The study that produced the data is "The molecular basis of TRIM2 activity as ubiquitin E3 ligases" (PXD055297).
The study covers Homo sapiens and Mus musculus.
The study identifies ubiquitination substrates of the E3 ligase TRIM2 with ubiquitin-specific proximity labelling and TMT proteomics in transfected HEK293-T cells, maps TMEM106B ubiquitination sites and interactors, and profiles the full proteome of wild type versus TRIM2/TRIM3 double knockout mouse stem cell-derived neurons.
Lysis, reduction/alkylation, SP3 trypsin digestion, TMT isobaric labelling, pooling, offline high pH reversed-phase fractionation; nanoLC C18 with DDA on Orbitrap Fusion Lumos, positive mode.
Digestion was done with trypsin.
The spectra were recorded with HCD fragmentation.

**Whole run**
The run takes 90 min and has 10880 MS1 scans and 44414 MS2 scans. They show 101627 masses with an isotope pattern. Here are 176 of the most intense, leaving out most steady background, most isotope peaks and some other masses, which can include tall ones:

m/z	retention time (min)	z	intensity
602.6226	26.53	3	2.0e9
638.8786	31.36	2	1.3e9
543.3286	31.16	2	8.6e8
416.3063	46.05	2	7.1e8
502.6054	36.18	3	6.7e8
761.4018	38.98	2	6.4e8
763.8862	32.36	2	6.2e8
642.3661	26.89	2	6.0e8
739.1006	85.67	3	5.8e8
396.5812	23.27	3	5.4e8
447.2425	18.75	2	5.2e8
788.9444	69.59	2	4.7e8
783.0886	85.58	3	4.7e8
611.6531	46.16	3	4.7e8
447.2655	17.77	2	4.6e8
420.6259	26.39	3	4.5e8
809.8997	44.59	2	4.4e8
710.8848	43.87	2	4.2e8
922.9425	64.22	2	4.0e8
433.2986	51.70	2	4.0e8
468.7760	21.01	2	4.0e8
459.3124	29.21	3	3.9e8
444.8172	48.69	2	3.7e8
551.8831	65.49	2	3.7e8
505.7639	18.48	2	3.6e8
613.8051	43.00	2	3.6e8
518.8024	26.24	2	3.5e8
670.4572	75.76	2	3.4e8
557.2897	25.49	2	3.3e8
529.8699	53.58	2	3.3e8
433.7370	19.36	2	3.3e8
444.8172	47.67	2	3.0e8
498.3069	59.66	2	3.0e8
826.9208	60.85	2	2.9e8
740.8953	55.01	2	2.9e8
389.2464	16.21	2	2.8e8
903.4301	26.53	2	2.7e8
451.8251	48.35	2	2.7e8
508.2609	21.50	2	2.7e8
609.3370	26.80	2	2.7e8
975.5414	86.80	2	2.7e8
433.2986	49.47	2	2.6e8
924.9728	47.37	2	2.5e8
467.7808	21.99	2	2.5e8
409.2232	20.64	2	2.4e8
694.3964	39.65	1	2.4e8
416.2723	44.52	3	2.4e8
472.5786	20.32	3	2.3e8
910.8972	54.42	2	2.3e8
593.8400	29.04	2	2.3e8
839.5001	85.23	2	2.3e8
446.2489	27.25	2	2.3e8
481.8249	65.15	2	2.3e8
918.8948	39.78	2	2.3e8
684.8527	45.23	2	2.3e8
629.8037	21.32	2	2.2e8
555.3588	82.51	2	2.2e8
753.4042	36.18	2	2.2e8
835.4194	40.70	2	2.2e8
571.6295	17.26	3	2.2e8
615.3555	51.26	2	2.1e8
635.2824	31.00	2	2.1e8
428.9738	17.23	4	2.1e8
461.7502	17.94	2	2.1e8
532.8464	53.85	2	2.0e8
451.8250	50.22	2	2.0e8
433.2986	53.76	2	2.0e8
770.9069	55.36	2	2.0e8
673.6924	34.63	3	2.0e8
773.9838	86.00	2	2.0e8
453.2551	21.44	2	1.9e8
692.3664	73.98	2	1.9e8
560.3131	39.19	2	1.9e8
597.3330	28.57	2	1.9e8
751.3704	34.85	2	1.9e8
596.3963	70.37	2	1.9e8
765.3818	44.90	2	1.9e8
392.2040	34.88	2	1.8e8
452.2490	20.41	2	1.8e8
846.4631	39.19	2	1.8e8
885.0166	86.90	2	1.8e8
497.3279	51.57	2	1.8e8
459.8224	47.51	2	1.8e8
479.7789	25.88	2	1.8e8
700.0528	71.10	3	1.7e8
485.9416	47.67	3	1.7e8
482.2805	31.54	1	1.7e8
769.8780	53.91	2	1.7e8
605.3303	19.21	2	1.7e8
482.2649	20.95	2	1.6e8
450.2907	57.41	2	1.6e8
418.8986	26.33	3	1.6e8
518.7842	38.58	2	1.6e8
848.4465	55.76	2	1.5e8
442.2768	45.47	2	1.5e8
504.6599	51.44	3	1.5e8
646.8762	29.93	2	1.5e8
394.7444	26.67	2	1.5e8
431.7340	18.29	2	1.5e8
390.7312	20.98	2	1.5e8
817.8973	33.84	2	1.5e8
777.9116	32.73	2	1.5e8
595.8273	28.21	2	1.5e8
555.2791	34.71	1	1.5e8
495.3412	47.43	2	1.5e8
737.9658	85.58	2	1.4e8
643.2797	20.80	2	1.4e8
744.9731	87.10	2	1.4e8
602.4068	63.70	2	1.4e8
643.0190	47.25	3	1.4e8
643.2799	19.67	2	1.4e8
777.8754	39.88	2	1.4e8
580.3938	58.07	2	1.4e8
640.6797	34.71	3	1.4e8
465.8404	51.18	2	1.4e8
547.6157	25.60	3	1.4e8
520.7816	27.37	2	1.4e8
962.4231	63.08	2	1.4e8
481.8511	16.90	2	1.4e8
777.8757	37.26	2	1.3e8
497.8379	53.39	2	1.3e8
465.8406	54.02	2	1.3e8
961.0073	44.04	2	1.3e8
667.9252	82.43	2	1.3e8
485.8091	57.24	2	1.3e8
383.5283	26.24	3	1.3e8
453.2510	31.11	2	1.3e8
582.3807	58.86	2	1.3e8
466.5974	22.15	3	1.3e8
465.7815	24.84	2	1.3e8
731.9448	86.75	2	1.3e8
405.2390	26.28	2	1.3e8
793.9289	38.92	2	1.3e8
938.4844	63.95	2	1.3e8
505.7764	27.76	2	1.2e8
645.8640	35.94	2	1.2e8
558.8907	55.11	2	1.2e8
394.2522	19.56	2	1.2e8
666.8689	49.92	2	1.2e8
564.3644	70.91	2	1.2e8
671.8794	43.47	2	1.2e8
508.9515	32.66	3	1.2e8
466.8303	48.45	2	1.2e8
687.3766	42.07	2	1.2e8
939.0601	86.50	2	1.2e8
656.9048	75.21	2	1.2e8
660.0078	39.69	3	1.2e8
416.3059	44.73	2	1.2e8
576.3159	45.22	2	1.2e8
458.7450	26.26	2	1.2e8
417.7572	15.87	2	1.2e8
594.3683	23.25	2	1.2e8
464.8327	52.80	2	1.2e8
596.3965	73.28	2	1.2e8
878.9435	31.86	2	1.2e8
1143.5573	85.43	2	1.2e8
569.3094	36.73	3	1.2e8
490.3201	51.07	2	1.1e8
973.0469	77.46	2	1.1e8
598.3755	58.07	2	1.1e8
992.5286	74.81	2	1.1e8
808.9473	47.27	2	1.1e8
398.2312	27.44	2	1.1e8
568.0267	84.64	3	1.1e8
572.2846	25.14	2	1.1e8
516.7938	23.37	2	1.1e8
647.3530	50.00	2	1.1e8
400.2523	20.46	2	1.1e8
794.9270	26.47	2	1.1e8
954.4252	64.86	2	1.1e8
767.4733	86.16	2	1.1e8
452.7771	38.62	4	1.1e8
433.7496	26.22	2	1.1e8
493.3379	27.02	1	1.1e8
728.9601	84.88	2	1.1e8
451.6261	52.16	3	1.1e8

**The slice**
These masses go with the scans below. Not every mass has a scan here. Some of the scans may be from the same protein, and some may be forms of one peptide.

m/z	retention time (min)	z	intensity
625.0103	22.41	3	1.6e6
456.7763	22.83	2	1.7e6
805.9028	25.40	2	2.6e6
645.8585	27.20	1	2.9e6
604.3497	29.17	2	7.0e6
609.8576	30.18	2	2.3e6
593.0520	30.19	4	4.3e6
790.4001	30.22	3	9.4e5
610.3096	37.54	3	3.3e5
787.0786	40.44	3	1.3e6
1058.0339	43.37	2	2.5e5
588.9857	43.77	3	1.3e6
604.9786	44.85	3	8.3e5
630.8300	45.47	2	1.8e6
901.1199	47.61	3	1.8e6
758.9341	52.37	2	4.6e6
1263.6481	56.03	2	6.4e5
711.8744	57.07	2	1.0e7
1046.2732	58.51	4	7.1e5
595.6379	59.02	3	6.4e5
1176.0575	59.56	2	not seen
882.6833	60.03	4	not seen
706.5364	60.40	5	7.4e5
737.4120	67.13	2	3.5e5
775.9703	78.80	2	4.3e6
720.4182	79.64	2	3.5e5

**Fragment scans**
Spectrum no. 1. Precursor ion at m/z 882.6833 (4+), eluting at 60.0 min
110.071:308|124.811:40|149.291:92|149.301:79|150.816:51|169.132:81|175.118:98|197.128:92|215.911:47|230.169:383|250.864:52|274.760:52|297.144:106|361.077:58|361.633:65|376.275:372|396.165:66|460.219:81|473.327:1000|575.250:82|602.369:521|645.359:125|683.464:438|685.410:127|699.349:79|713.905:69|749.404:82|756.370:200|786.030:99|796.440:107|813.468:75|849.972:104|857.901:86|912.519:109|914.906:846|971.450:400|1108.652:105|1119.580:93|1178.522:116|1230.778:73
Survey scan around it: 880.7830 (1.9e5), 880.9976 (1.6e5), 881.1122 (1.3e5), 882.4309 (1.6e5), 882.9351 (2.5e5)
Peaks accounted for: 376.275: y1 +K[+229.1629], 602.369: y3 +PE, 749.404: y4 +M[+15.9949], 460.219: b2 +[+229.1629]-DD, 575.250: b3 +D, 756.370: b9(2+), 914.906: b12(2+) +SDD, 971.450: b13(2+) +I, 685.410: y4-CH4SO, 813.468: y5-CH4SO, 1108.652: y8-CH4SO, 169.132: PV-CO internal, 197.128: PV internal, 110.071: imm. H, 230.169: tag ion
ID: [+229.1629]-DDDAYK[+229.1629]TEDSDDIHFEPVVQM[+15.9949]PEK[+229.1629] picked at isotope +1 (fairly high, 90%)
Protein: E3 SUMO-protein ligase RanBP2 (Ranbp2, Q9ERU9) (or a close relative)

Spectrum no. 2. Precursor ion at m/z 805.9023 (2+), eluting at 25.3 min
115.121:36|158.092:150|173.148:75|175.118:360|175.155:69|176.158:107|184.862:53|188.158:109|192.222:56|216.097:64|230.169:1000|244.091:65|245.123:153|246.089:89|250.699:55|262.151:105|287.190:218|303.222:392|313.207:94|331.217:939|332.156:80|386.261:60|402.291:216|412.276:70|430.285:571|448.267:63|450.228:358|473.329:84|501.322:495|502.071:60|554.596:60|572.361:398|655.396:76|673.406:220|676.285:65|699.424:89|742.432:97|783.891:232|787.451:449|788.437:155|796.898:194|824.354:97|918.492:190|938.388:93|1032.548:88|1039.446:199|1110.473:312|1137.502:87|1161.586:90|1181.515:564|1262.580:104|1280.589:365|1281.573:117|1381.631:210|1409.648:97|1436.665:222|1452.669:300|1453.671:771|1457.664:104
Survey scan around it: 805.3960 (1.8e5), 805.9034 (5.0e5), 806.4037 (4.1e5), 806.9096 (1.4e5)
Peaks accounted for: 175.118: y1 +R, 262.151: y2 +S, 450.228: y4 +TS, 824.354: y7 +MNE, 938.388: y8 +N, 1039.446: y9 +T, 1110.473: y10 +A, 1181.515: y11 +A, 1280.589: y12 +V, 331.217: b1 +[+229.1629]-T, 430.285: b2 +V, 501.322: b3 +A, 572.361: b4 +A, 673.406: b5 +T, 787.451: b6 +N, 918.492: b7 +M, 1032.548: b8 +N, 1161.586: b9 +E, 1436.665: b12 +TSS, 158.092: y1-NH3, 245.123: y2-NH3, 332.156: y3-NH3, 676.285: y6-NH3, 1262.580: y12-H2O, 412.276: b2-H2O, 655.396: b5-H2O, 303.222: a1, 402.291: a2, 473.329: a3, 796.898: precursor-H2O(2+), 216.097: TN internal, 244.091: NE internal, 246.089: NM internal, 230.169: tag ion
ID: [+229.1629]-TVAATNMNETSSR (high, 99%)
Protein: Kinesin-like protein KIF1A (Kif1a, P33173) (or a close relative)

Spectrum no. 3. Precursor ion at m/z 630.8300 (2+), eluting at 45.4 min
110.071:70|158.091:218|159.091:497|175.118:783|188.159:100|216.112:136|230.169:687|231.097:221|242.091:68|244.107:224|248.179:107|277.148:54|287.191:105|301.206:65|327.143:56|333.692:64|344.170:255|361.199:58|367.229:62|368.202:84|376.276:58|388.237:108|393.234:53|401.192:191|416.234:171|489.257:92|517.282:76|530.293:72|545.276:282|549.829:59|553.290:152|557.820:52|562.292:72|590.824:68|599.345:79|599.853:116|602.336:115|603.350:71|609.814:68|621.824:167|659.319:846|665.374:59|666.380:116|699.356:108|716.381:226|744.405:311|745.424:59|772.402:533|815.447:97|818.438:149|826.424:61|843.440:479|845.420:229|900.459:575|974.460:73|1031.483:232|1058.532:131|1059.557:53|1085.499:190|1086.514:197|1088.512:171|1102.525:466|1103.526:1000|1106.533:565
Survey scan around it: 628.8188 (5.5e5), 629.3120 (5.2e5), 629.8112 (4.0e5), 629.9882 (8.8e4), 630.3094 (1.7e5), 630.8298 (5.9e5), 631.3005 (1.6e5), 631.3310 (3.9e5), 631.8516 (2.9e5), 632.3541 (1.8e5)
Peaks accounted for: 175.118: y1 +R, 361.199: y2 +W, 489.257: y4 +AG, 602.336: y5 +L, 716.381: y6 +N, 845.420: y7 +E, 974.460: y8 +E, 287.191: b1 +[+229.1629]-G, 416.234: b2 +E, 545.276: b3 +E, 659.319: b4 +N, 772.402: b5 +L, 843.440: b6 +A, 900.459: b7 +G, 158.091: y1-NH3, 344.170: y2-NH3, 401.192: y3-NH3, 699.356: y6-NH3, 388.237: a2, 517.282: a3, 744.405: a5, 815.447: a6, 621.824: precursor-H2O(2+), 216.112: GW-CO internal, 244.107: GW internal, 159.091: imm. W, 230.169: tag ion
ID: [+229.1629]-GEENLAGWR (high, 99%)
Protein: Kinesin-like protein KIF1A (Kif1a, P33173) (or a close relative)

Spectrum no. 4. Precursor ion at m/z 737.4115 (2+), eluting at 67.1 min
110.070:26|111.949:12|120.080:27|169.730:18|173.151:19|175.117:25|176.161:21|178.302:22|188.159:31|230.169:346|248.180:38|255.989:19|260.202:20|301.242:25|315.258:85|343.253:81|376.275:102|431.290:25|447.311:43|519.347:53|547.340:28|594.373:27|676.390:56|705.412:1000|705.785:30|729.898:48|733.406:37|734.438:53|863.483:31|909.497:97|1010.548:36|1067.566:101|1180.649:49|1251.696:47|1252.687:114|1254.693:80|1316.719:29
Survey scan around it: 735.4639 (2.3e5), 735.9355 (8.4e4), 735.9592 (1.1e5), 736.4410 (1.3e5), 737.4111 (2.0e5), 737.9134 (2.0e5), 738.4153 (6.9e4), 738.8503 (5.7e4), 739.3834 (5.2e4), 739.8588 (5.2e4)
Peaks accounted for: 376.275: y1 +K[+229.1629], 447.311: y2 +A, 594.373: y3 +F, 343.253: b1 +[+229.1629]-I, 547.340: b3 +GF, 676.390: b4 +E, 733.406: b5 +G, 734.438: y5-CH4SO, 863.483: y6-CH4SO, 1010.548: y7-CH4SO, 1067.566: y8-CH4SO, 315.258: a1, 519.347: a3, 705.412: a5, 120.080: imm. F, 230.169: tag ion
ID: [+229.1629]-IGFEGM[+15.9949]FAK[+229.1629] (high, 99%)
Protein: E3 SUMO-protein ligase RanBP2 (Ranbp2, Q9ERU9)

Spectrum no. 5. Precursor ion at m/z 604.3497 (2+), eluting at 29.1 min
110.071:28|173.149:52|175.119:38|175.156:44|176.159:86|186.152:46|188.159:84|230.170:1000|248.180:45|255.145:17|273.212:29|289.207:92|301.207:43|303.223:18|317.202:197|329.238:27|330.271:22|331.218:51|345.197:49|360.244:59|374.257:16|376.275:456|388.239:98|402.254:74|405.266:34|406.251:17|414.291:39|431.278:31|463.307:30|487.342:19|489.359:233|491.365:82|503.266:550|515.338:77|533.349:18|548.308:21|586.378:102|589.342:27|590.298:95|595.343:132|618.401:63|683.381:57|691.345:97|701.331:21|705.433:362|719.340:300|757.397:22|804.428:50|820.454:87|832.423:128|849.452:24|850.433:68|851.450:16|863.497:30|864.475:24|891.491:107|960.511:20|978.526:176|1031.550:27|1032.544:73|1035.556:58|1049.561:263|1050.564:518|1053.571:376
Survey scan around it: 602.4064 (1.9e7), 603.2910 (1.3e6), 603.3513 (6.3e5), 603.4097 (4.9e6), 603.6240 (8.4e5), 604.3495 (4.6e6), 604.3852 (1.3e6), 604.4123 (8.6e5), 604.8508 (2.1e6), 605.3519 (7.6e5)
Peaks accounted for: 376.275: y1 +K[+229.1629], 489.359: y2 +L, 618.401: y3 +E, 705.433: y4 +S, 820.454: y5 +D, 891.491: y6 +A, 317.202: b1 +[+229.1629]-S, 388.239: b2 +A, 503.266: b3 +D, 590.298: b4 +S, 719.340: b5 +E, 832.423: b6 +L, 701.331: b5-H2O, 289.207: a1, 360.244: a2, 691.345: a5, 804.428: a6, 595.343: precursor-H2O(2+), 230.170: tag ion
ID: [+229.1629]-SADSELK[+229.1629] (high, 99%)
Protein: E3 SUMO-protein ligase RanBP2 (Ranbp2, Q9ERU9) (or a close relative)

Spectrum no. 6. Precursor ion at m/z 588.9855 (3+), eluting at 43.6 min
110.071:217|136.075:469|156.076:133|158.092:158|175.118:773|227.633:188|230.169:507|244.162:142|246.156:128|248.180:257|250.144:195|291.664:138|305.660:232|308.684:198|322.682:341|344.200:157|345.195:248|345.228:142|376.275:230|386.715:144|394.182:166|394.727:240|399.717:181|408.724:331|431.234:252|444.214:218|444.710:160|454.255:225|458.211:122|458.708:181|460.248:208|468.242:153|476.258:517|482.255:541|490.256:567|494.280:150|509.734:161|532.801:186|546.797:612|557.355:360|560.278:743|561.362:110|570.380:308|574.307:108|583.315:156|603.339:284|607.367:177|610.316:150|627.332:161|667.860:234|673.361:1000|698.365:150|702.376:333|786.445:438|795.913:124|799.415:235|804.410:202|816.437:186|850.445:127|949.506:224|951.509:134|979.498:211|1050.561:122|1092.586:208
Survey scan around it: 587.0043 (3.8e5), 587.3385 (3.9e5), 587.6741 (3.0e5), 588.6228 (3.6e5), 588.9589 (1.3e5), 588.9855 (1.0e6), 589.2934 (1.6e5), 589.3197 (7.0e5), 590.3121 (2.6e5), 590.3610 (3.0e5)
Peaks accounted for: 175.118: y1 +R, 431.234: y3 +QQ, 560.278: y4 +E, 673.361: y5 +L, 786.445: y6 +L, 949.506: y7 +Y, 1050.561: y8 +T, 322.682: b3(2+) +[+229.1629]-REE, 816.437: b5 +AT, 408.724: b5(2+), 979.498: b6 +Y, 490.256: b6(2+), 1092.586: b7 +L, 546.797: b7(2+), 603.339: b8(2+) +L, 667.860: b9(2+) +E, 795.913: b11(2+) +QQ, 158.092: y1-NH3, 627.332: b3-NH3, 698.365: b4-NH3, 799.415: b5-NH3, 399.717: b5-H2O(2+), 951.509: a6, 583.315: precursor-NH3(3+), 136.075: imm. Y, 230.169: tag ion
ID: [+229.1629]-REEATYLLEQQR (high, 99%)
Protein: Kinesin-like protein KIF1A (Kif1a, P33173)

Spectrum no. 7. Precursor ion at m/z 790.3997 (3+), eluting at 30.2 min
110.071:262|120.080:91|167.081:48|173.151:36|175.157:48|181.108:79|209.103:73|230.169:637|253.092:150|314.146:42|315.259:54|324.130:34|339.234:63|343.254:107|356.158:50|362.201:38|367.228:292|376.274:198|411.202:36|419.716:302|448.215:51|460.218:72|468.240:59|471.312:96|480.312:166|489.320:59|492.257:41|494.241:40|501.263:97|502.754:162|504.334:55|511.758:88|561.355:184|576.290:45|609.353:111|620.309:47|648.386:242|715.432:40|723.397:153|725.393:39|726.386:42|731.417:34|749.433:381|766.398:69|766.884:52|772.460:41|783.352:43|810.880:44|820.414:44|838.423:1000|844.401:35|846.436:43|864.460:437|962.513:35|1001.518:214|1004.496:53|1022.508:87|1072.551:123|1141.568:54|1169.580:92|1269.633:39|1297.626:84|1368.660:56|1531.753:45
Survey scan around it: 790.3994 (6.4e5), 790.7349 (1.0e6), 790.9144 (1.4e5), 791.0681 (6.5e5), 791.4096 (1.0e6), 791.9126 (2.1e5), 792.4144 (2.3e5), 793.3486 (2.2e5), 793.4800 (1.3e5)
Peaks accounted for: 376.274: y1 +K[+229.1629], 504.334: y2 +Q, 561.355: y3 +G, 648.386: y4 +S, 749.433: y5 +T, 864.460: y6 +D, 1001.518: y7 +H, 501.263: y7(2+), 1072.551: y8 +A, 1531.753: y12, 367.228: b1 +[+229.1629]-H, 480.312: b2 +L, 609.353: b3 +E, 723.397: b4 +N, 362.201: b4(2+), 838.423: b5 +D, 419.716: b5(2+), 468.240: b6(2+) +P, 1022.508: b7 +S, 511.758: b7(2+), 1169.580: b8 +F, 1297.626: b9 +Q, 1368.660: b10 +A, 810.880: b12(2+) +HD, 731.417: y5-H2O, 492.257: y7-H2O(2+), 820.414: b5-H2O, 411.202: b5-NH3(2+), 1004.496: b7-H2O, 502.754: b7-H2O(2+), 576.290: b8-H2O(2+), 339.234: a1, 1269.633: a9, 181.108: AH-CO internal, 209.103: AH internal, 253.092: HD internal, 324.130: AHD internal, 460.218: PSFQ internal, 110.071: imm. H, 120.080: imm. F, 230.169: tag ion
ID: [+229.1629]-HLENDPSFQAHDTSGQK[+229.1629] (high, 99%)
Protein: E3 SUMO-protein ligase RanBP2 (Ranbp2, Q9ERU9)

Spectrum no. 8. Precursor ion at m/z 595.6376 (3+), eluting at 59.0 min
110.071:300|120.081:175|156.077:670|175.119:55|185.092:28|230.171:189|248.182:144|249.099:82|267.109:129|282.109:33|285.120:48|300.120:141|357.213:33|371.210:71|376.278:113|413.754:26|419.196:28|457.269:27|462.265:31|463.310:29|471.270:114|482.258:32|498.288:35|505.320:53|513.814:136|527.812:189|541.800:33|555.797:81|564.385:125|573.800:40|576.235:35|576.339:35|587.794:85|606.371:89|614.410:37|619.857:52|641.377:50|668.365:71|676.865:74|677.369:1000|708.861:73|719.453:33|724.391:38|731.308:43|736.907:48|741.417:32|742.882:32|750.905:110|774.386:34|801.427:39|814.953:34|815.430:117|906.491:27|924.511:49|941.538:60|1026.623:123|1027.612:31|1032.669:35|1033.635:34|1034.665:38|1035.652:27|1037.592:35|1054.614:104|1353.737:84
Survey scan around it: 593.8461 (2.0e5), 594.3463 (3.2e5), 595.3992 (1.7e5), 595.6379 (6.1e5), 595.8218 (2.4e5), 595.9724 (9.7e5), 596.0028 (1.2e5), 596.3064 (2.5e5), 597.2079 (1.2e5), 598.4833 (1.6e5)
Peaks accounted for: 156.077: y1 +H, 285.120: y2 +E, 731.308: y6, 741.417: b4, 371.210: b4(2+), 941.538: b6 +IS, 471.270: b6(2+), 1054.614: b7 +L, 527.812: b7(2+), 576.339: b8(2+) +P, 619.857: b9(2+) +S, 1353.737: b10 +D, 677.369: b10(2+), 750.905: b11(2+) +F, 815.430: b12(2+) +E, 267.109: y2-H2O, 498.288: b2-NH3, 724.391: b4-NH3, 924.511: b6-NH3, 462.265: b6-H2O(2+), 1037.592: b7-NH3, 668.365: b10-H2O(2+), 1026.623: a7, 185.092: PS internal, 282.109: PSD-H2O internal, 300.120: PSD internal, 576.235: PSDFE internal, 110.071: imm. H, 120.081: imm. F, 230.171: tag ion
ID: [+229.1629]-ERPEISLPSDFEH (high, 98%)
Protein: non-specific serine/threonine protein kinase (Pak1, G5E884) (or a close relative)

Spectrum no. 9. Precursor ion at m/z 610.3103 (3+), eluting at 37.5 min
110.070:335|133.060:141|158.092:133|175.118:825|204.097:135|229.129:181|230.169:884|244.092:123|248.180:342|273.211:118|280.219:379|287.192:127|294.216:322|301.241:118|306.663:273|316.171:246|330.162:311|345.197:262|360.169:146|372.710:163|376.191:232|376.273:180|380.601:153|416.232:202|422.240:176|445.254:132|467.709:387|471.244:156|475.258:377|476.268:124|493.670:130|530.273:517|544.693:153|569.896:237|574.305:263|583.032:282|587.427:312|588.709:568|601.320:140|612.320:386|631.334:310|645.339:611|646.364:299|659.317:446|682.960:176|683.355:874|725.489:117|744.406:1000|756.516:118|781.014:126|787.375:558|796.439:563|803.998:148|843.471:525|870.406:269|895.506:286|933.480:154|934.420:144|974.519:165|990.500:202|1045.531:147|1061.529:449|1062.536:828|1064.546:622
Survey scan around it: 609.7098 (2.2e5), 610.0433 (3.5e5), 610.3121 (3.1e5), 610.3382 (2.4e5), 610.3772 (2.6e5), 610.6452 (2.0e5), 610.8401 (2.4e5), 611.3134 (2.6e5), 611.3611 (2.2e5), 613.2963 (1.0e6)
Peaks accounted for: 175.118: y1 +R, 376.191: y3 +SN, 475.258: y4 +V, 612.320: y5 +H, 306.663: y5(2+), 683.355: y6 +A, 796.439: y7 +L, 895.506: y8 +V, 345.197: b1 +[+229.1629]-D, 416.232: b2 +A, 530.273: b3 +N, 659.317: b4 +E, 787.375: b5 +Q, 934.420: b6 +M[+15.9949], 158.092: y1-NH3, 229.129: y4-H2O(2+), 870.406: b6-CH4SO, 110.070: imm. H, 230.169: tag ion
ID: [+229.1629]-DANEQM[+15.9949]VLAHVSNR (high, 99%)
Protein: Zinc transporter 6 (Slc30a6, Q8BJM5)
Likely co-fragmented peptide: [+229.1629]-GSAEAVVMAR (2+), giving 645.339: b5, 646.364: y6, 744.406: b6, 843.471: b7, 933.480: y9, 974.519: b8

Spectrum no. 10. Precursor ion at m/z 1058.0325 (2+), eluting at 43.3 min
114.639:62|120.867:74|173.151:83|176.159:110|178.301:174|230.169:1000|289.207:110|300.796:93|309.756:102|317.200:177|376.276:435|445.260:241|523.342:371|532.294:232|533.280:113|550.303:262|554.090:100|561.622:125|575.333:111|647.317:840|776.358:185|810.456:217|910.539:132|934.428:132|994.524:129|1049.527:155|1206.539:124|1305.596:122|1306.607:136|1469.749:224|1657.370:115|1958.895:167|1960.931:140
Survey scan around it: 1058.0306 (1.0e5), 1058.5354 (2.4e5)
Peaks accounted for: 376.276: y1 +K[+229.1629], 523.342: y2 +F, 810.456: y5 +GTE, 317.200: b1 +[+229.1629]-S, 445.260: b2 +Q, 532.294: b3 +S, 647.317: b4 +N[+0.9840], 776.358: b5 +E, 934.428: b7 +SA, 1206.539: b10 +GSQ, 1305.596: b11 +V, 289.207: a1, 1049.527: precursor-NH3(2+), 230.169: tag ion, 1306.607: b11 isotope
ID: [+229.1629]-SQSN[+0.9840]ESAGSQVGTEFK[+229.1629] (high, 98%)
Protein: E3 SUMO-protein ligase RanBP2 (Ranbp2, Q9ERU9)

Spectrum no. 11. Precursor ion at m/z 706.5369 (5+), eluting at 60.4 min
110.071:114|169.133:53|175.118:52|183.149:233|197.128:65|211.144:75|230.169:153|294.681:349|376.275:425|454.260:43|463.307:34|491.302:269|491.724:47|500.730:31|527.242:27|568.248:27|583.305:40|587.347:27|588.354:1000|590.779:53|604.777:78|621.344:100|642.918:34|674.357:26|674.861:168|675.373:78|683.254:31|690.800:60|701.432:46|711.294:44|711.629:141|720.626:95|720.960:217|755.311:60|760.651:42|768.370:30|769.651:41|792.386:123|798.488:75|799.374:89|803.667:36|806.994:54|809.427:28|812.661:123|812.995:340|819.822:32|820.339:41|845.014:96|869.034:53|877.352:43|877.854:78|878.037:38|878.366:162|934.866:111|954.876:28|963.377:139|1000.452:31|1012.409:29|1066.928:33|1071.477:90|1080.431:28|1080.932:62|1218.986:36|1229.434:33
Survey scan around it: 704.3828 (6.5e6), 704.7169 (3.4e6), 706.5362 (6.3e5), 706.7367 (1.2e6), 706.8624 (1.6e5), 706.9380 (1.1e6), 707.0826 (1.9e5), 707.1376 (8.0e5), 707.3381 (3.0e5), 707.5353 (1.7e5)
Peaks accounted for: 376.275: y1 +K[+229.1629], 491.302: y2 +D, 588.354: y3 +P, 294.681: y3(2+), 701.432: y4 +L, 798.488: y5 +P, 454.260: b2 +[+229.1629]-SH, 583.305: b3 +E, 799.374: b5 +TD, 1000.452: b8 +GGS, 500.730: b8(2+), 1071.477: b9 +A, 604.777: b10(2+) +H, 690.800: b12(2+) +GD, 755.311: b13(2+) +E, 877.352: b15(2+) +ED, 934.866: b16(2+) +D, 963.377: b17(2+) +G, 1080.431: b19(2+) +PH, 720.626: b19(3+), 769.651: b20(3+) +F, 812.661: b21(3+) +E, 845.014: b22(3+) +P, 878.037: b23(3+) +V, 491.724: b8-H2O(2+), 527.242: b9-H2O(2+), 169.133: PV-CO internal, 183.149: PL-CO internal, 197.128: PV internal, 211.144: PL internal, 110.071: imm. H, 230.169: tag ion, 720.960: b19(3+) isotope, 812.995: b21(3+) isotope, 877.854: b15(2+) isotope, 1080.932: b19(2+) isotope
ID: [+229.1629]-SHETDGGSAHGDEEDDGPHFEPVVPLPDK[+229.1629] (high, 99%)
Protein: E3 SUMO-protein ligase RanBP2 (Ranbp2, Q9ERU9)

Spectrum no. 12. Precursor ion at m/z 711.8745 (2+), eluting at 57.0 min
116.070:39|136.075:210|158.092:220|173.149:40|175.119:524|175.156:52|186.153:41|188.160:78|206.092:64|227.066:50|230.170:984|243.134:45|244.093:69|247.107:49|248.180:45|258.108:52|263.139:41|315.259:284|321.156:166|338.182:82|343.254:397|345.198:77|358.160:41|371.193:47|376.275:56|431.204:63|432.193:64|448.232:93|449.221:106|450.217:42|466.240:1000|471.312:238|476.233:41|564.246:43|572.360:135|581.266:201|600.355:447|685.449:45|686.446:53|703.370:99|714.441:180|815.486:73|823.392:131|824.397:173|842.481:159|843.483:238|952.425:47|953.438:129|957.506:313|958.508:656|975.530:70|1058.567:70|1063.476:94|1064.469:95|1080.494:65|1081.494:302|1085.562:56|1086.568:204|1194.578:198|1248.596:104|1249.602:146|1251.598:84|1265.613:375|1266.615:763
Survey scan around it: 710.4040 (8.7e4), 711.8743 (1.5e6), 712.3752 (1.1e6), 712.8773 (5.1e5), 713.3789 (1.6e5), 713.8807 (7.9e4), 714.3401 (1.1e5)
Peaks accounted for: 175.119: y1 +R, 338.182: y2 +Y, 466.240: y3 +Q, 581.266: y4 +D, 823.392: y6 +LE, 1080.494: y8 +QE, 343.254: b1 +[+229.1629]-L, 471.312: b2 +Q, 600.355: b3 +E, 842.481: b5 +LE, 957.506: b6 +D, 1085.562: b7 +Q, 158.092: y1-NH3, 321.156: y2-NH3, 448.232: y3-H2O, 564.246: y4-NH3, 1063.476: y8-NH3, 315.259: a1, 572.360: a3, 243.134: EL internal, 244.093: DQ internal, 258.108: QE internal, 358.160: LED internal, 371.193: QEL internal, 136.075: imm. Y, 230.170: tag ion
ID: [+229.1629]-LQELEDQYR (high, 99%)
Protein: Kinesin-like protein KIF1A (Kif1a, P33173)

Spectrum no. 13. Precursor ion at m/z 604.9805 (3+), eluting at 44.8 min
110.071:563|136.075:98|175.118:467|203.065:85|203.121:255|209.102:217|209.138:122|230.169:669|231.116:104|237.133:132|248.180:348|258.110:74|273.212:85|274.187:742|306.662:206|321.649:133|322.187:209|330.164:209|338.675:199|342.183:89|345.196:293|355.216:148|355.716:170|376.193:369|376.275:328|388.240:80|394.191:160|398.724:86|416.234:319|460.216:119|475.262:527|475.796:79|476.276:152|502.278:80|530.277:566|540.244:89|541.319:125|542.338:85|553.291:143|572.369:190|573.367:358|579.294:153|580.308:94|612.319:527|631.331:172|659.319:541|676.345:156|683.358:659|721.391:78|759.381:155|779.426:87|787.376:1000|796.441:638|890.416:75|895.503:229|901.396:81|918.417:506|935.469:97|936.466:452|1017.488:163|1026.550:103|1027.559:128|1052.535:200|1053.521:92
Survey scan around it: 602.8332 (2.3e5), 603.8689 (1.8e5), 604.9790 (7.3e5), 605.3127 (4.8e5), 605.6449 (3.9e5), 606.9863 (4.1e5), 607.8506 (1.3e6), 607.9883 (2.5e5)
Compared with scan 9, the neutral mass is about 15.99 Da lighter. Shared peaks include scan 9's y1, y3, y4, y5, y5(2+), y6, y7 and y8. Shifted by that mass: scan 9's b6 to 918.417.
Peaks accounted for: 175.118: y1 +R, 376.193: y3 +SN, 475.262: y4 +V, 612.319: y5 +H, 306.662: y5(2+), 683.358: y6 +A, 342.183: y6(2+), 796.441: y7 +L, 398.724: y7(2+), 895.503: y8 +V, 1026.550: y9 +M, 345.196: b1 +[+229.1629]-D, 416.234: b2 +A, 530.277: b3 +N, 659.319: b4 +E, 787.376: b5 +Q, 918.417: b6 +M, 1017.488: b7 +V, 901.396: b6-NH3, 388.240: a2, 502.278: a3, 759.381: a5, 890.416: a6, 203.121: MV-CO internal, 209.102: AH internal, 209.138: HV-CO internal, 231.116: MV internal, 237.133: HV internal, 258.110: EQ internal, 322.187: LAH internal, 110.071: imm. H, 230.169: tag ion, 1027.559: y9 isotope
ID: [+229.1629]-DANEQMVLAHVSNR (high, 99%)
Protein: Zinc transporter 6 (Slc30a6, Q8BJM5)

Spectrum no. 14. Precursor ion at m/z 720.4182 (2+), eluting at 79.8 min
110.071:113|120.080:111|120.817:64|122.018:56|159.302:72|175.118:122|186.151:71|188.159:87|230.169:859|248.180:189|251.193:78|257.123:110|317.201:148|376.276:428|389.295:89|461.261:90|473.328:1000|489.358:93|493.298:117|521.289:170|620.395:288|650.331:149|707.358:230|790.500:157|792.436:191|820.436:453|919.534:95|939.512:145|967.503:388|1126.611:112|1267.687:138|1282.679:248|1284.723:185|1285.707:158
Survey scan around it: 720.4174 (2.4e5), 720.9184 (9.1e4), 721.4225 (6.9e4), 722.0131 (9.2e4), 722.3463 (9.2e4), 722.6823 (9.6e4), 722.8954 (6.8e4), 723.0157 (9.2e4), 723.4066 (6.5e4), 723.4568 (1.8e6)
Peaks accounted for: 376.276: y1 +K[+229.1629], 473.328: y2 +P, 620.395: y3 +F, 790.500: y5 +GL, 919.534: y6 +E, 317.201: b1 +[+229.1629]-S, 521.289: b3 +GF, 650.331: b4 +E, 707.358: b5 +G, 820.436: b6 +L, 967.503: b7 +F, 493.298: a3, 939.512: a7, 120.080: imm. F, 230.169: tag ion
ID: [+229.1629]-SGFEGLFPK[+229.1629] (high, 99%)
Protein: E3 SUMO-protein ligase RanBP2 (Ranbp2, Q9ERU9)

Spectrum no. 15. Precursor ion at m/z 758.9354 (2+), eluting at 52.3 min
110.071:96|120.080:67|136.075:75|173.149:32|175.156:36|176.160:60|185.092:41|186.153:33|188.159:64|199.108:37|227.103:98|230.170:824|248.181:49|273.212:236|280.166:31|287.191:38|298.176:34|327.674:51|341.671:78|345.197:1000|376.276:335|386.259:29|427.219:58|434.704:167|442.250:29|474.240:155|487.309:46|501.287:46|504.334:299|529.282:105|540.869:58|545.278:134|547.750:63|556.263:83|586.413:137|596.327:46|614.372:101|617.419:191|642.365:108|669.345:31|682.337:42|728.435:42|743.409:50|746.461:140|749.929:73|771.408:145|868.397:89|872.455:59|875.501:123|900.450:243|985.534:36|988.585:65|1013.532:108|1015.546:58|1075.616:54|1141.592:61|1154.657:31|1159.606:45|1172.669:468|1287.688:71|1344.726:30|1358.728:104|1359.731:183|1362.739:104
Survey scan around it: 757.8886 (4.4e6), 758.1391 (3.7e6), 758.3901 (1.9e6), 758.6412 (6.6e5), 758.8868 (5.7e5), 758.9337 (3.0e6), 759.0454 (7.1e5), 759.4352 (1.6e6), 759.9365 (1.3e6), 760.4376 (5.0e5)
Peaks accounted for: 376.276: y1 +K[+229.1629], 504.334: y2 +Q, 617.419: y3 +I, 746.461: y4 +E, 875.501: y5 +E, 988.585: y6 +L, 1075.616: y7 +S, 1172.669: y8 +P, 345.197: b1 +[+229.1629]-D, 442.250: b2 +P, 529.282: b3 +S, 642.365: b4 +L, 771.408: b5 +E, 900.450: b6 +E, 1013.532: b7 +I, 1141.592: b8 +Q, 487.309: y2-NH3, 1154.657: y8-H2O, 501.287: a3, 614.372: a4, 743.409: a5, 872.455: a6, 985.534: a7, 749.929: precursor-H2O(2+), 185.092: PS internal, 280.166: PSL-H2O internal, 298.176: PSL internal, 427.219: PSLE internal, 556.263: PSLEE internal, 669.345: PSLEEI internal, 230.170: tag ion
ID: [+229.1629]-DPSLEEIQK[+229.1629] (high, 99%)
Protein: Stathmin-4 (Stmn4, P63042)

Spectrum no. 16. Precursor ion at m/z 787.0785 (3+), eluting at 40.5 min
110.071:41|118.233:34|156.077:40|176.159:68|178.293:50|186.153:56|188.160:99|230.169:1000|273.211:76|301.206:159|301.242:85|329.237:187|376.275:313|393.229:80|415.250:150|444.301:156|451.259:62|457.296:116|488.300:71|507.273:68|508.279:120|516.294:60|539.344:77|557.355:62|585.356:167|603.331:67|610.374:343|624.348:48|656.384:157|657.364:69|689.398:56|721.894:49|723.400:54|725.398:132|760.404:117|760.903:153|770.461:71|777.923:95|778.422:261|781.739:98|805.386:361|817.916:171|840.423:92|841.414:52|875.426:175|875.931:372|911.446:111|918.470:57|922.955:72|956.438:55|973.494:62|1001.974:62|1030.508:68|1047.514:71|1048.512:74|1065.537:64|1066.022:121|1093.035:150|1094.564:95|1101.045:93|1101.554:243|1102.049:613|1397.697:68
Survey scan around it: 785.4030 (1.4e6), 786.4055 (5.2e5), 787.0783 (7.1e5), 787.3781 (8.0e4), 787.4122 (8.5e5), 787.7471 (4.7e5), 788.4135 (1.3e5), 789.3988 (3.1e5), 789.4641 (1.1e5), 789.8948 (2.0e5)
Peaks accounted for: 376.275: y1 +K[+229.1629], 610.374: y3 +AY, 725.398: y4 +D, 840.423: y5 +D, 777.923: y9(2+), 301.206: b1 +[+229.1629]-A, 415.250: b2 +N, 516.294: b3 +T, 603.331: b4 +S, 805.386: b6 +SD, 918.470: b7 +L, 1047.514: b8 +E, 760.404: b10(2+) +K[+229.1629]D, 817.916: b11(2+) +D, 875.426: b12(2+) +D, 273.211: a1, 488.300: a3, 230.169: tag ion, 760.903: b10(2+) isotope, 1048.512: b8 isotope
ID: [+229.1629]-ANTSSDLEK[+229.1629]DDDAYK[+229.1629] (high, 99%)
Protein: E3 SUMO-protein ligase RanBP2 (Ranbp2, Q9ERU9)

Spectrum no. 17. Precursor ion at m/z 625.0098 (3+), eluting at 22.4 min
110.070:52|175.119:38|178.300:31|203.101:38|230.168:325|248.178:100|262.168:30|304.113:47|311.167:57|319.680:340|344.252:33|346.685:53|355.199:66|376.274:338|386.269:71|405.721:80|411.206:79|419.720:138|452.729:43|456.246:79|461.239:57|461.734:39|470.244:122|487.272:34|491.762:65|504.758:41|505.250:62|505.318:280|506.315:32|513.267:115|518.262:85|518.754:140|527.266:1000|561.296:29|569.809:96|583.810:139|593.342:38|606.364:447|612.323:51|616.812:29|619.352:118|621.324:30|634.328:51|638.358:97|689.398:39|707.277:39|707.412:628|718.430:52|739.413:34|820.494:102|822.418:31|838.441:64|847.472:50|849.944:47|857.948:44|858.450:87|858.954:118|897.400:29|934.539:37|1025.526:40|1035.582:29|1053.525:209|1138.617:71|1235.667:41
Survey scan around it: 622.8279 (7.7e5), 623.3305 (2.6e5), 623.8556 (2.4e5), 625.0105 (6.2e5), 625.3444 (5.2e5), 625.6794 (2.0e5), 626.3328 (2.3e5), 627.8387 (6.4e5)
Peaks accounted for: 376.274: y1 +K[+229.1629], 505.318: y2 +E, 606.364: y3 +T, 707.412: y4 +T, 820.494: y5 +I, 934.539: y6 +N, 1035.582: y7 +T, 1235.667: y9 +AE, 386.269: b1 +[+229.1629]-R, 262.168: b2(2+) +H, 638.358: b3 +D, 319.680: b3(2+), 355.199: b4(2+) +A, 838.441: b5 +E, 419.720: b5(2+), 470.244: b6(2+) +T, 1053.525: b7 +N, 527.266: b7(2+), 583.810: b8(2+) +I, 634.328: b9(2+) +T, 689.398: y4-H2O, 621.324: b3-NH3, 311.167: b3-NH3(2+), 346.685: b4-NH3(2+), 411.206: b5-NH3(2+), 461.239: b6-H2O(2+), 461.734: b6-NH3(2+), 518.262: b7-H2O(2+), 518.754: b7-NH3(2+), 1025.526: a7, 203.101: TT internal, 110.070: imm. H, 230.168: tag ion
ID: [+229.1629]-RHDAETNITTEK[+229.1629] (high, 99%)
Protein: Kinesin-like protein KIF1A (Kif1a, P33173)

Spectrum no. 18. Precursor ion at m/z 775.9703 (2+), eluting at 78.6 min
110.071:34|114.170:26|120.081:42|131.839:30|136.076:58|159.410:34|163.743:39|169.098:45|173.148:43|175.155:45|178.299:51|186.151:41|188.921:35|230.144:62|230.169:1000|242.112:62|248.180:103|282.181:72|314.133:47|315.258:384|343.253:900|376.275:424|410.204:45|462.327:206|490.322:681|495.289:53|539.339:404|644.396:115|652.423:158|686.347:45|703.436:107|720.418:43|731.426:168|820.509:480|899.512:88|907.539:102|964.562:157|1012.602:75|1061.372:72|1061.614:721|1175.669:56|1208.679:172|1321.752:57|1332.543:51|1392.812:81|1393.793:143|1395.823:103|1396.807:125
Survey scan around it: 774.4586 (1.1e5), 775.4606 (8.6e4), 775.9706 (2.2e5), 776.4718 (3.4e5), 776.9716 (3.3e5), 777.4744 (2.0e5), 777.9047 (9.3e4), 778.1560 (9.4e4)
Peaks accounted for: 376.275: y1 +K[+229.1629], 539.339: y2 +Y, 652.423: y3 +I, 820.509: y5 +PA, 907.539: y6 +S, 964.562: y7 +G, 1061.614: y8 +P, 1208.679: y9 +F, 343.253: b1 +[+229.1629]-L, 490.322: b2 +F, 644.396: b4 +PG, 731.426: b5 +S, 899.512: b7 +PA, 1012.602: b8 +I, 1175.669: b9 +Y, 315.258: a1, 462.327: a2, 703.436: a5, 169.098: PA internal, 242.112: PGS internal, 282.181: PAI internal, 410.204: PGSPA internal, 120.081: imm. F, 136.076: imm. Y, 230.169: tag ion
ID: [+229.1629]-LFPGSPAIYK[+229.1629] (high, 99%)
Protein: E3 SUMO-protein ligase RanBP2 (Ranbp2, Q9ERU9) (or a close relative)

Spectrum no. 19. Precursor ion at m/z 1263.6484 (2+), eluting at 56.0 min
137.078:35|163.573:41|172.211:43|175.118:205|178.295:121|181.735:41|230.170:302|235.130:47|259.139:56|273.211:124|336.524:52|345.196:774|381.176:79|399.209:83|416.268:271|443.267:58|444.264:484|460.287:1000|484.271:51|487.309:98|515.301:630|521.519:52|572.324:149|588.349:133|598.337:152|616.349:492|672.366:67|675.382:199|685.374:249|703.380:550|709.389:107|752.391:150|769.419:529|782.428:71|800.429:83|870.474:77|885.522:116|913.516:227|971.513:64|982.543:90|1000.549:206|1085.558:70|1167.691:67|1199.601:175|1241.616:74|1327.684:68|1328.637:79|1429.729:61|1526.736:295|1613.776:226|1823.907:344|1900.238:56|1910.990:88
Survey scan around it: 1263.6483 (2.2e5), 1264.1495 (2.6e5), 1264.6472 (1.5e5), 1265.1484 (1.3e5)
Peaks accounted for: 175.118: y1 +R, 460.287: y4 +ALT, 672.366: y6 +PD, 769.419: y7 +P, 971.513: y9 +TT, 1085.558: y10 +N, 1199.601: y11 +N, 1328.637: y12 +E, 1526.736: y14 +PT, 1613.776: y15 +S, 1823.907: y17 +PI, 345.196: b1 +[+229.1629]-D, 444.264: b2 +V, 515.301: b3 +A, 616.349: b4 +T, 703.380: b5 +S, 800.429: b6 +P, 913.516: b7 +I, 1000.549: b8 +S, 1327.684: b11 +PTE, 259.139: y2-NH3, 752.391: y7-NH3, 598.337: b4-H2O, 685.374: b5-H2O, 782.428: b6-H2O, 982.543: b8-H2O, 416.268: a2, 487.309: a3, 675.382: a5, 885.522: a7, 381.176: PPDA internal, 230.170: tag ion
ID: [+229.1629]-DVATSPISPTENNTTPPDALTR (high, 99%)
Protein: non-specific serine/threonine protein kinase (Pak1, G5E884)

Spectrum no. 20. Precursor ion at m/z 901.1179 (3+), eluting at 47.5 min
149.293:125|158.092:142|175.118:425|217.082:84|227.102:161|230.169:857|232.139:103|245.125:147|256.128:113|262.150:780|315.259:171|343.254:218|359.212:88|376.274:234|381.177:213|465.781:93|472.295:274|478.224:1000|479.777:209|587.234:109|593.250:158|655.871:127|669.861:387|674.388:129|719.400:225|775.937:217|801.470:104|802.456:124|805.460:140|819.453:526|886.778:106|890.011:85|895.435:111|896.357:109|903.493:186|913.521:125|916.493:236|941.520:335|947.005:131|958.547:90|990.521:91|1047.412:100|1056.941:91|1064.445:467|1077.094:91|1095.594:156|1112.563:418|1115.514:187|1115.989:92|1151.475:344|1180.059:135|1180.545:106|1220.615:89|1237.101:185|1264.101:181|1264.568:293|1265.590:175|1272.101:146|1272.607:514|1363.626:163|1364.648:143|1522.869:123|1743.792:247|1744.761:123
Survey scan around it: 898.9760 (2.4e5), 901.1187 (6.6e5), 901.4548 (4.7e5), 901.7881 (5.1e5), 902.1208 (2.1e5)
Peaks accounted for: 175.118: y1 +R, 262.150: y2 +S, 478.224: y4 +SE, 593.250: y5 +D, 896.357: y8 +SSE, 1064.445: y10 +PA, 1151.475: y11 +S, 1264.568: y12 +L, 1363.626: y13 +V, 1743.792: y17, 1115.514: y21(2+), 1180.059: y22(2+) +E, 343.254: b1 +[+229.1629]-L, 472.295: b2 +E, 674.388: b4 +TT, 802.456: b5 +Q, 958.547: b6 +R, 479.777: b6(2+), 669.861: b10(2+), 719.400: b11(2+) +V, 775.937: b12(2+) +L, 819.453: b13(2+) +S, 903.493: b15(2+) +PA, 947.005: b16(2+) +S, 990.521: b17(2+) +S, 1112.563: b19(2+) +ED, 1220.615: b21(2+) +SE, 1264.101: b22(2+) +S, 158.092: y1-NH3, 245.125: y2-NH3, 1047.412: y10-NH3, 941.520: b6-NH3, 1095.594: b8-NH3, 315.259: a1, 895.435: precursor-NH3(3+), 217.082: SE internal, 227.102: PE internal, 256.128: SPA internal, 381.177: PGPE internal, 230.169: tag ion
ID: [+229.1629]-LETTQRPGPEVLSPASSEDSESR (high, 99%)
Protein: Kinesin-like protein KIF1A (Kif1a, P33173)

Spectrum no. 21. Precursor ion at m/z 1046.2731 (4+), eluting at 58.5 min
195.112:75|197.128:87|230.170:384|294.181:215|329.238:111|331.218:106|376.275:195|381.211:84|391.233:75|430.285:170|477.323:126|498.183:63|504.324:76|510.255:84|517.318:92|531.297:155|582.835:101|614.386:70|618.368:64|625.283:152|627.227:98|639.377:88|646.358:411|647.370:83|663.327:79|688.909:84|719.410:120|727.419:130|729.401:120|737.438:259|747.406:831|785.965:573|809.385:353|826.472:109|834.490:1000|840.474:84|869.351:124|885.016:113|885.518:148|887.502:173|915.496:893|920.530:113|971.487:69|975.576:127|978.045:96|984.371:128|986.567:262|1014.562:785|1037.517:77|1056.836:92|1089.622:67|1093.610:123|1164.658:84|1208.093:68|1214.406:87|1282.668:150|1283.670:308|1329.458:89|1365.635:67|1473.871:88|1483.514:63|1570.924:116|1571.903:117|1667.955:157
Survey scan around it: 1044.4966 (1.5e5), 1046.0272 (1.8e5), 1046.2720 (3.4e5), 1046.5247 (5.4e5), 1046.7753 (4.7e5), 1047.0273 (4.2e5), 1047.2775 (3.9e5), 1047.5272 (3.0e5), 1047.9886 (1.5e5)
Peaks accounted for: 376.275: y1 +K[+229.1629], 477.323: y2 +T, 614.386: y3 +H, 840.474: y5 +PE, 1164.658: y8 +APR, 582.835: y8(2+), 639.377: y9(2+) +I, 688.909: y10(2+) +V, 1473.871: y11 +P, 737.438: y11(2+), 1570.924: y12 +P, 785.965: y12(2+), 834.490: y13(2+) +P, 885.016: y14(2+) +T, 920.530: y15(2+) +A, 978.045: y16(2+) +D, 1208.093: y20(2+), 1056.836: y27(3+), 331.218: b1 +[+229.1629]-T, 430.285: b2 +V, 517.318: b3 +S, 646.358: b4 +E, 747.406: b5 +T, 915.496: b7 +PA, 1014.562: b8 +V, 729.401: b5-H2O, 1093.610: b9-H2O, 618.368: a4, 719.410: a5, 887.502: a7, 986.567: a8, 195.112: PP internal, 197.128: VP internal, 294.181: VPP internal, 381.211: PPVS internal, 391.233: PPPV internal, 510.255: PPVSE internal, 625.283: PPVSED internal, 230.170: tag ion, 885.518: y14(2+) isotope
ID: [+229.1629]-TVSETPAVPPVSEDEDDDDDATPPPVIAPRPEHTK[+229.1629] (high, 99%)
Protein: non-specific serine/threonine protein kinase (Pak1, G5E884)

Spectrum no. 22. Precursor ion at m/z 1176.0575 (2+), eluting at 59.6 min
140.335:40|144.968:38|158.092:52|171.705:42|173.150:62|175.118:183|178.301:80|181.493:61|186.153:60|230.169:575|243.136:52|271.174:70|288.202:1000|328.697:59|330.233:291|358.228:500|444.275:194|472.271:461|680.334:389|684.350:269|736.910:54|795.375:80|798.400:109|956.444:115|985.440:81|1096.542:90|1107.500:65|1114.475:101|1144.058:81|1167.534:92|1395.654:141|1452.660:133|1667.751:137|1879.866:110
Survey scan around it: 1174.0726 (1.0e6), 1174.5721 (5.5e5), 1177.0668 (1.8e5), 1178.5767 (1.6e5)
Peaks accounted for: 175.118: y1 +R, 288.202: y2 +L, 680.334: y5 +NYD, 795.375: y6 +D, 985.440: y7 +W[+3.9949], 1114.475: y8 +E, 1395.654: y11 +PAL, 1452.660: y12 +G, 1667.751: y14 +NT, 1879.866: y16 +PD, 358.228: b1 +[+229.1629]-Q, 472.271: b2 +N, 684.350: b4 +PD, 798.400: b5 +N, 158.092: y1-NH3, 271.174: y2-NH3, 330.233: a1, 444.275: a2, 1167.534: precursor-NH3(2+), 230.169: tag ion
ID: [+229.1629]-QNPDNTGPALEW[+3.9949]DNYDLR (fairly high, 90%)
Protein: E3 SUMO-protein ligase RanBP2 (Ranbp2, Q9ERU9)

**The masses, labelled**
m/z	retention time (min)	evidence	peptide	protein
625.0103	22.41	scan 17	[+229.1629]-RHDAETNITTEK[+229.1629]	Kif1a
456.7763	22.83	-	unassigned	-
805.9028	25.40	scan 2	[+229.1629]-TVAATNMNETSSR	Kif1a (or a close relative)
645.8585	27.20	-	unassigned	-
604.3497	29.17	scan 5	[+229.1629]-SADSELK[+229.1629]	Ranbp2 (or a close relative)
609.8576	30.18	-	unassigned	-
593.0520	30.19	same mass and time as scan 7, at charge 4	[+229.1629]-HLENDPSFQAHDTSGQK[+229.1629]	Ranbp2
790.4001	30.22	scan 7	[+229.1629]-HLENDPSFQAHDTSGQK[+229.1629]	Ranbp2
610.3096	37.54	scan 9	[+229.1629]-DANEQM[+15.9949]VLAHVSNR	Slc30a6
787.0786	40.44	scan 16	[+229.1629]-ANTSSDLEK[+229.1629]DDDAYK[+229.1629]	Ranbp2
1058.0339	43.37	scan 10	[+229.1629]-SQSN[+0.9840]ESAGSQVGTEFK[+229.1629]	Ranbp2
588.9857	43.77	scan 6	[+229.1629]-REEATYLLEQQR	Kif1a
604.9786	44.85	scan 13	[+229.1629]-DANEQMVLAHVSNR	Slc30a6
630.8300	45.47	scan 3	[+229.1629]-GEENLAGWR	Kif1a (or a close relative)
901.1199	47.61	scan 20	[+229.1629]-LETTQRPGPEVLSPASSEDSESR	Kif1a
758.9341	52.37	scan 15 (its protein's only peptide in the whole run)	[+229.1629]-DPSLEEIQK[+229.1629]	Stmn4 (rests on one peptide)
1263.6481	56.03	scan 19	[+229.1629]-DVATSPISPTENNTTPPDALTR	Pak1
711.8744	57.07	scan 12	[+229.1629]-LQELEDQYR	Kif1a
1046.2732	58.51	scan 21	[+229.1629]-TVSETPAVPPVSEDEDDDDDATPPPVIAPRPEHTK[+229.1629]	Pak1
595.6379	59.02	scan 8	[+229.1629]-ERPEISLPSDFEH	Pak1 (or a close relative)
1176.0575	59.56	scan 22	[+229.1629]-QNPDNTGPALEW[+3.9949]DNYDLR	Ranbp2
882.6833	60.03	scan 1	[+229.1629]-DDDAYK[+229.1629]TEDSDDIHFEPVVQM[+15.9949]PEK[+229.1629] picked at isotope +1	Ranbp2 (or a close relative)
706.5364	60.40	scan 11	[+229.1629]-SHETDGGSAHGDEEDDGPHFEPVVPLPDK[+229.1629]	Ranbp2
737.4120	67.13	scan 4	[+229.1629]-IGFEGM[+15.9949]FAK[+229.1629]	Ranbp2
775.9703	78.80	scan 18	[+229.1629]-LFPGSPAIYK[+229.1629]	Ranbp2 (or a close relative)
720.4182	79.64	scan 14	[+229.1629]-SGFEGLFPK[+229.1629]	Ranbp2

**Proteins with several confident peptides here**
- Scans 1, 4, 5, 7, 10, 11, 14, 16, 18 and 22: 10 peptides of E3 SUMO-protein ligase RanBP2 (Ranbp2, Q9ERU9). These scans cover residues 124-133, 770-776, 1147-1175, 1549-1557, 1608-1616, 1662-1677, 1752-1768, 1827-1859 and 2050-2067 of its 3053 residues. 3 of the peptides could also come from a close relative.
- Scans 2, 3, 6, 12, 17 and 20: 6 peptides of Kinesin-like protein KIF1A (Kif1a, P33173). These scans cover residues 204-216, 229-240, 642-650, 653-664, 1362-1370 and 1406-1428 of its 1695 residues. 2 of the peptides could also come from a close relative.
- Scans 8, 19 and 21: 3 peptides of non-specific serine/threonine protein kinase (Pak1, G5E884). These scans cover residues 71-83, 163-197 and 215-236 of its 544 residues. 1 of the peptides could also come from a close relative.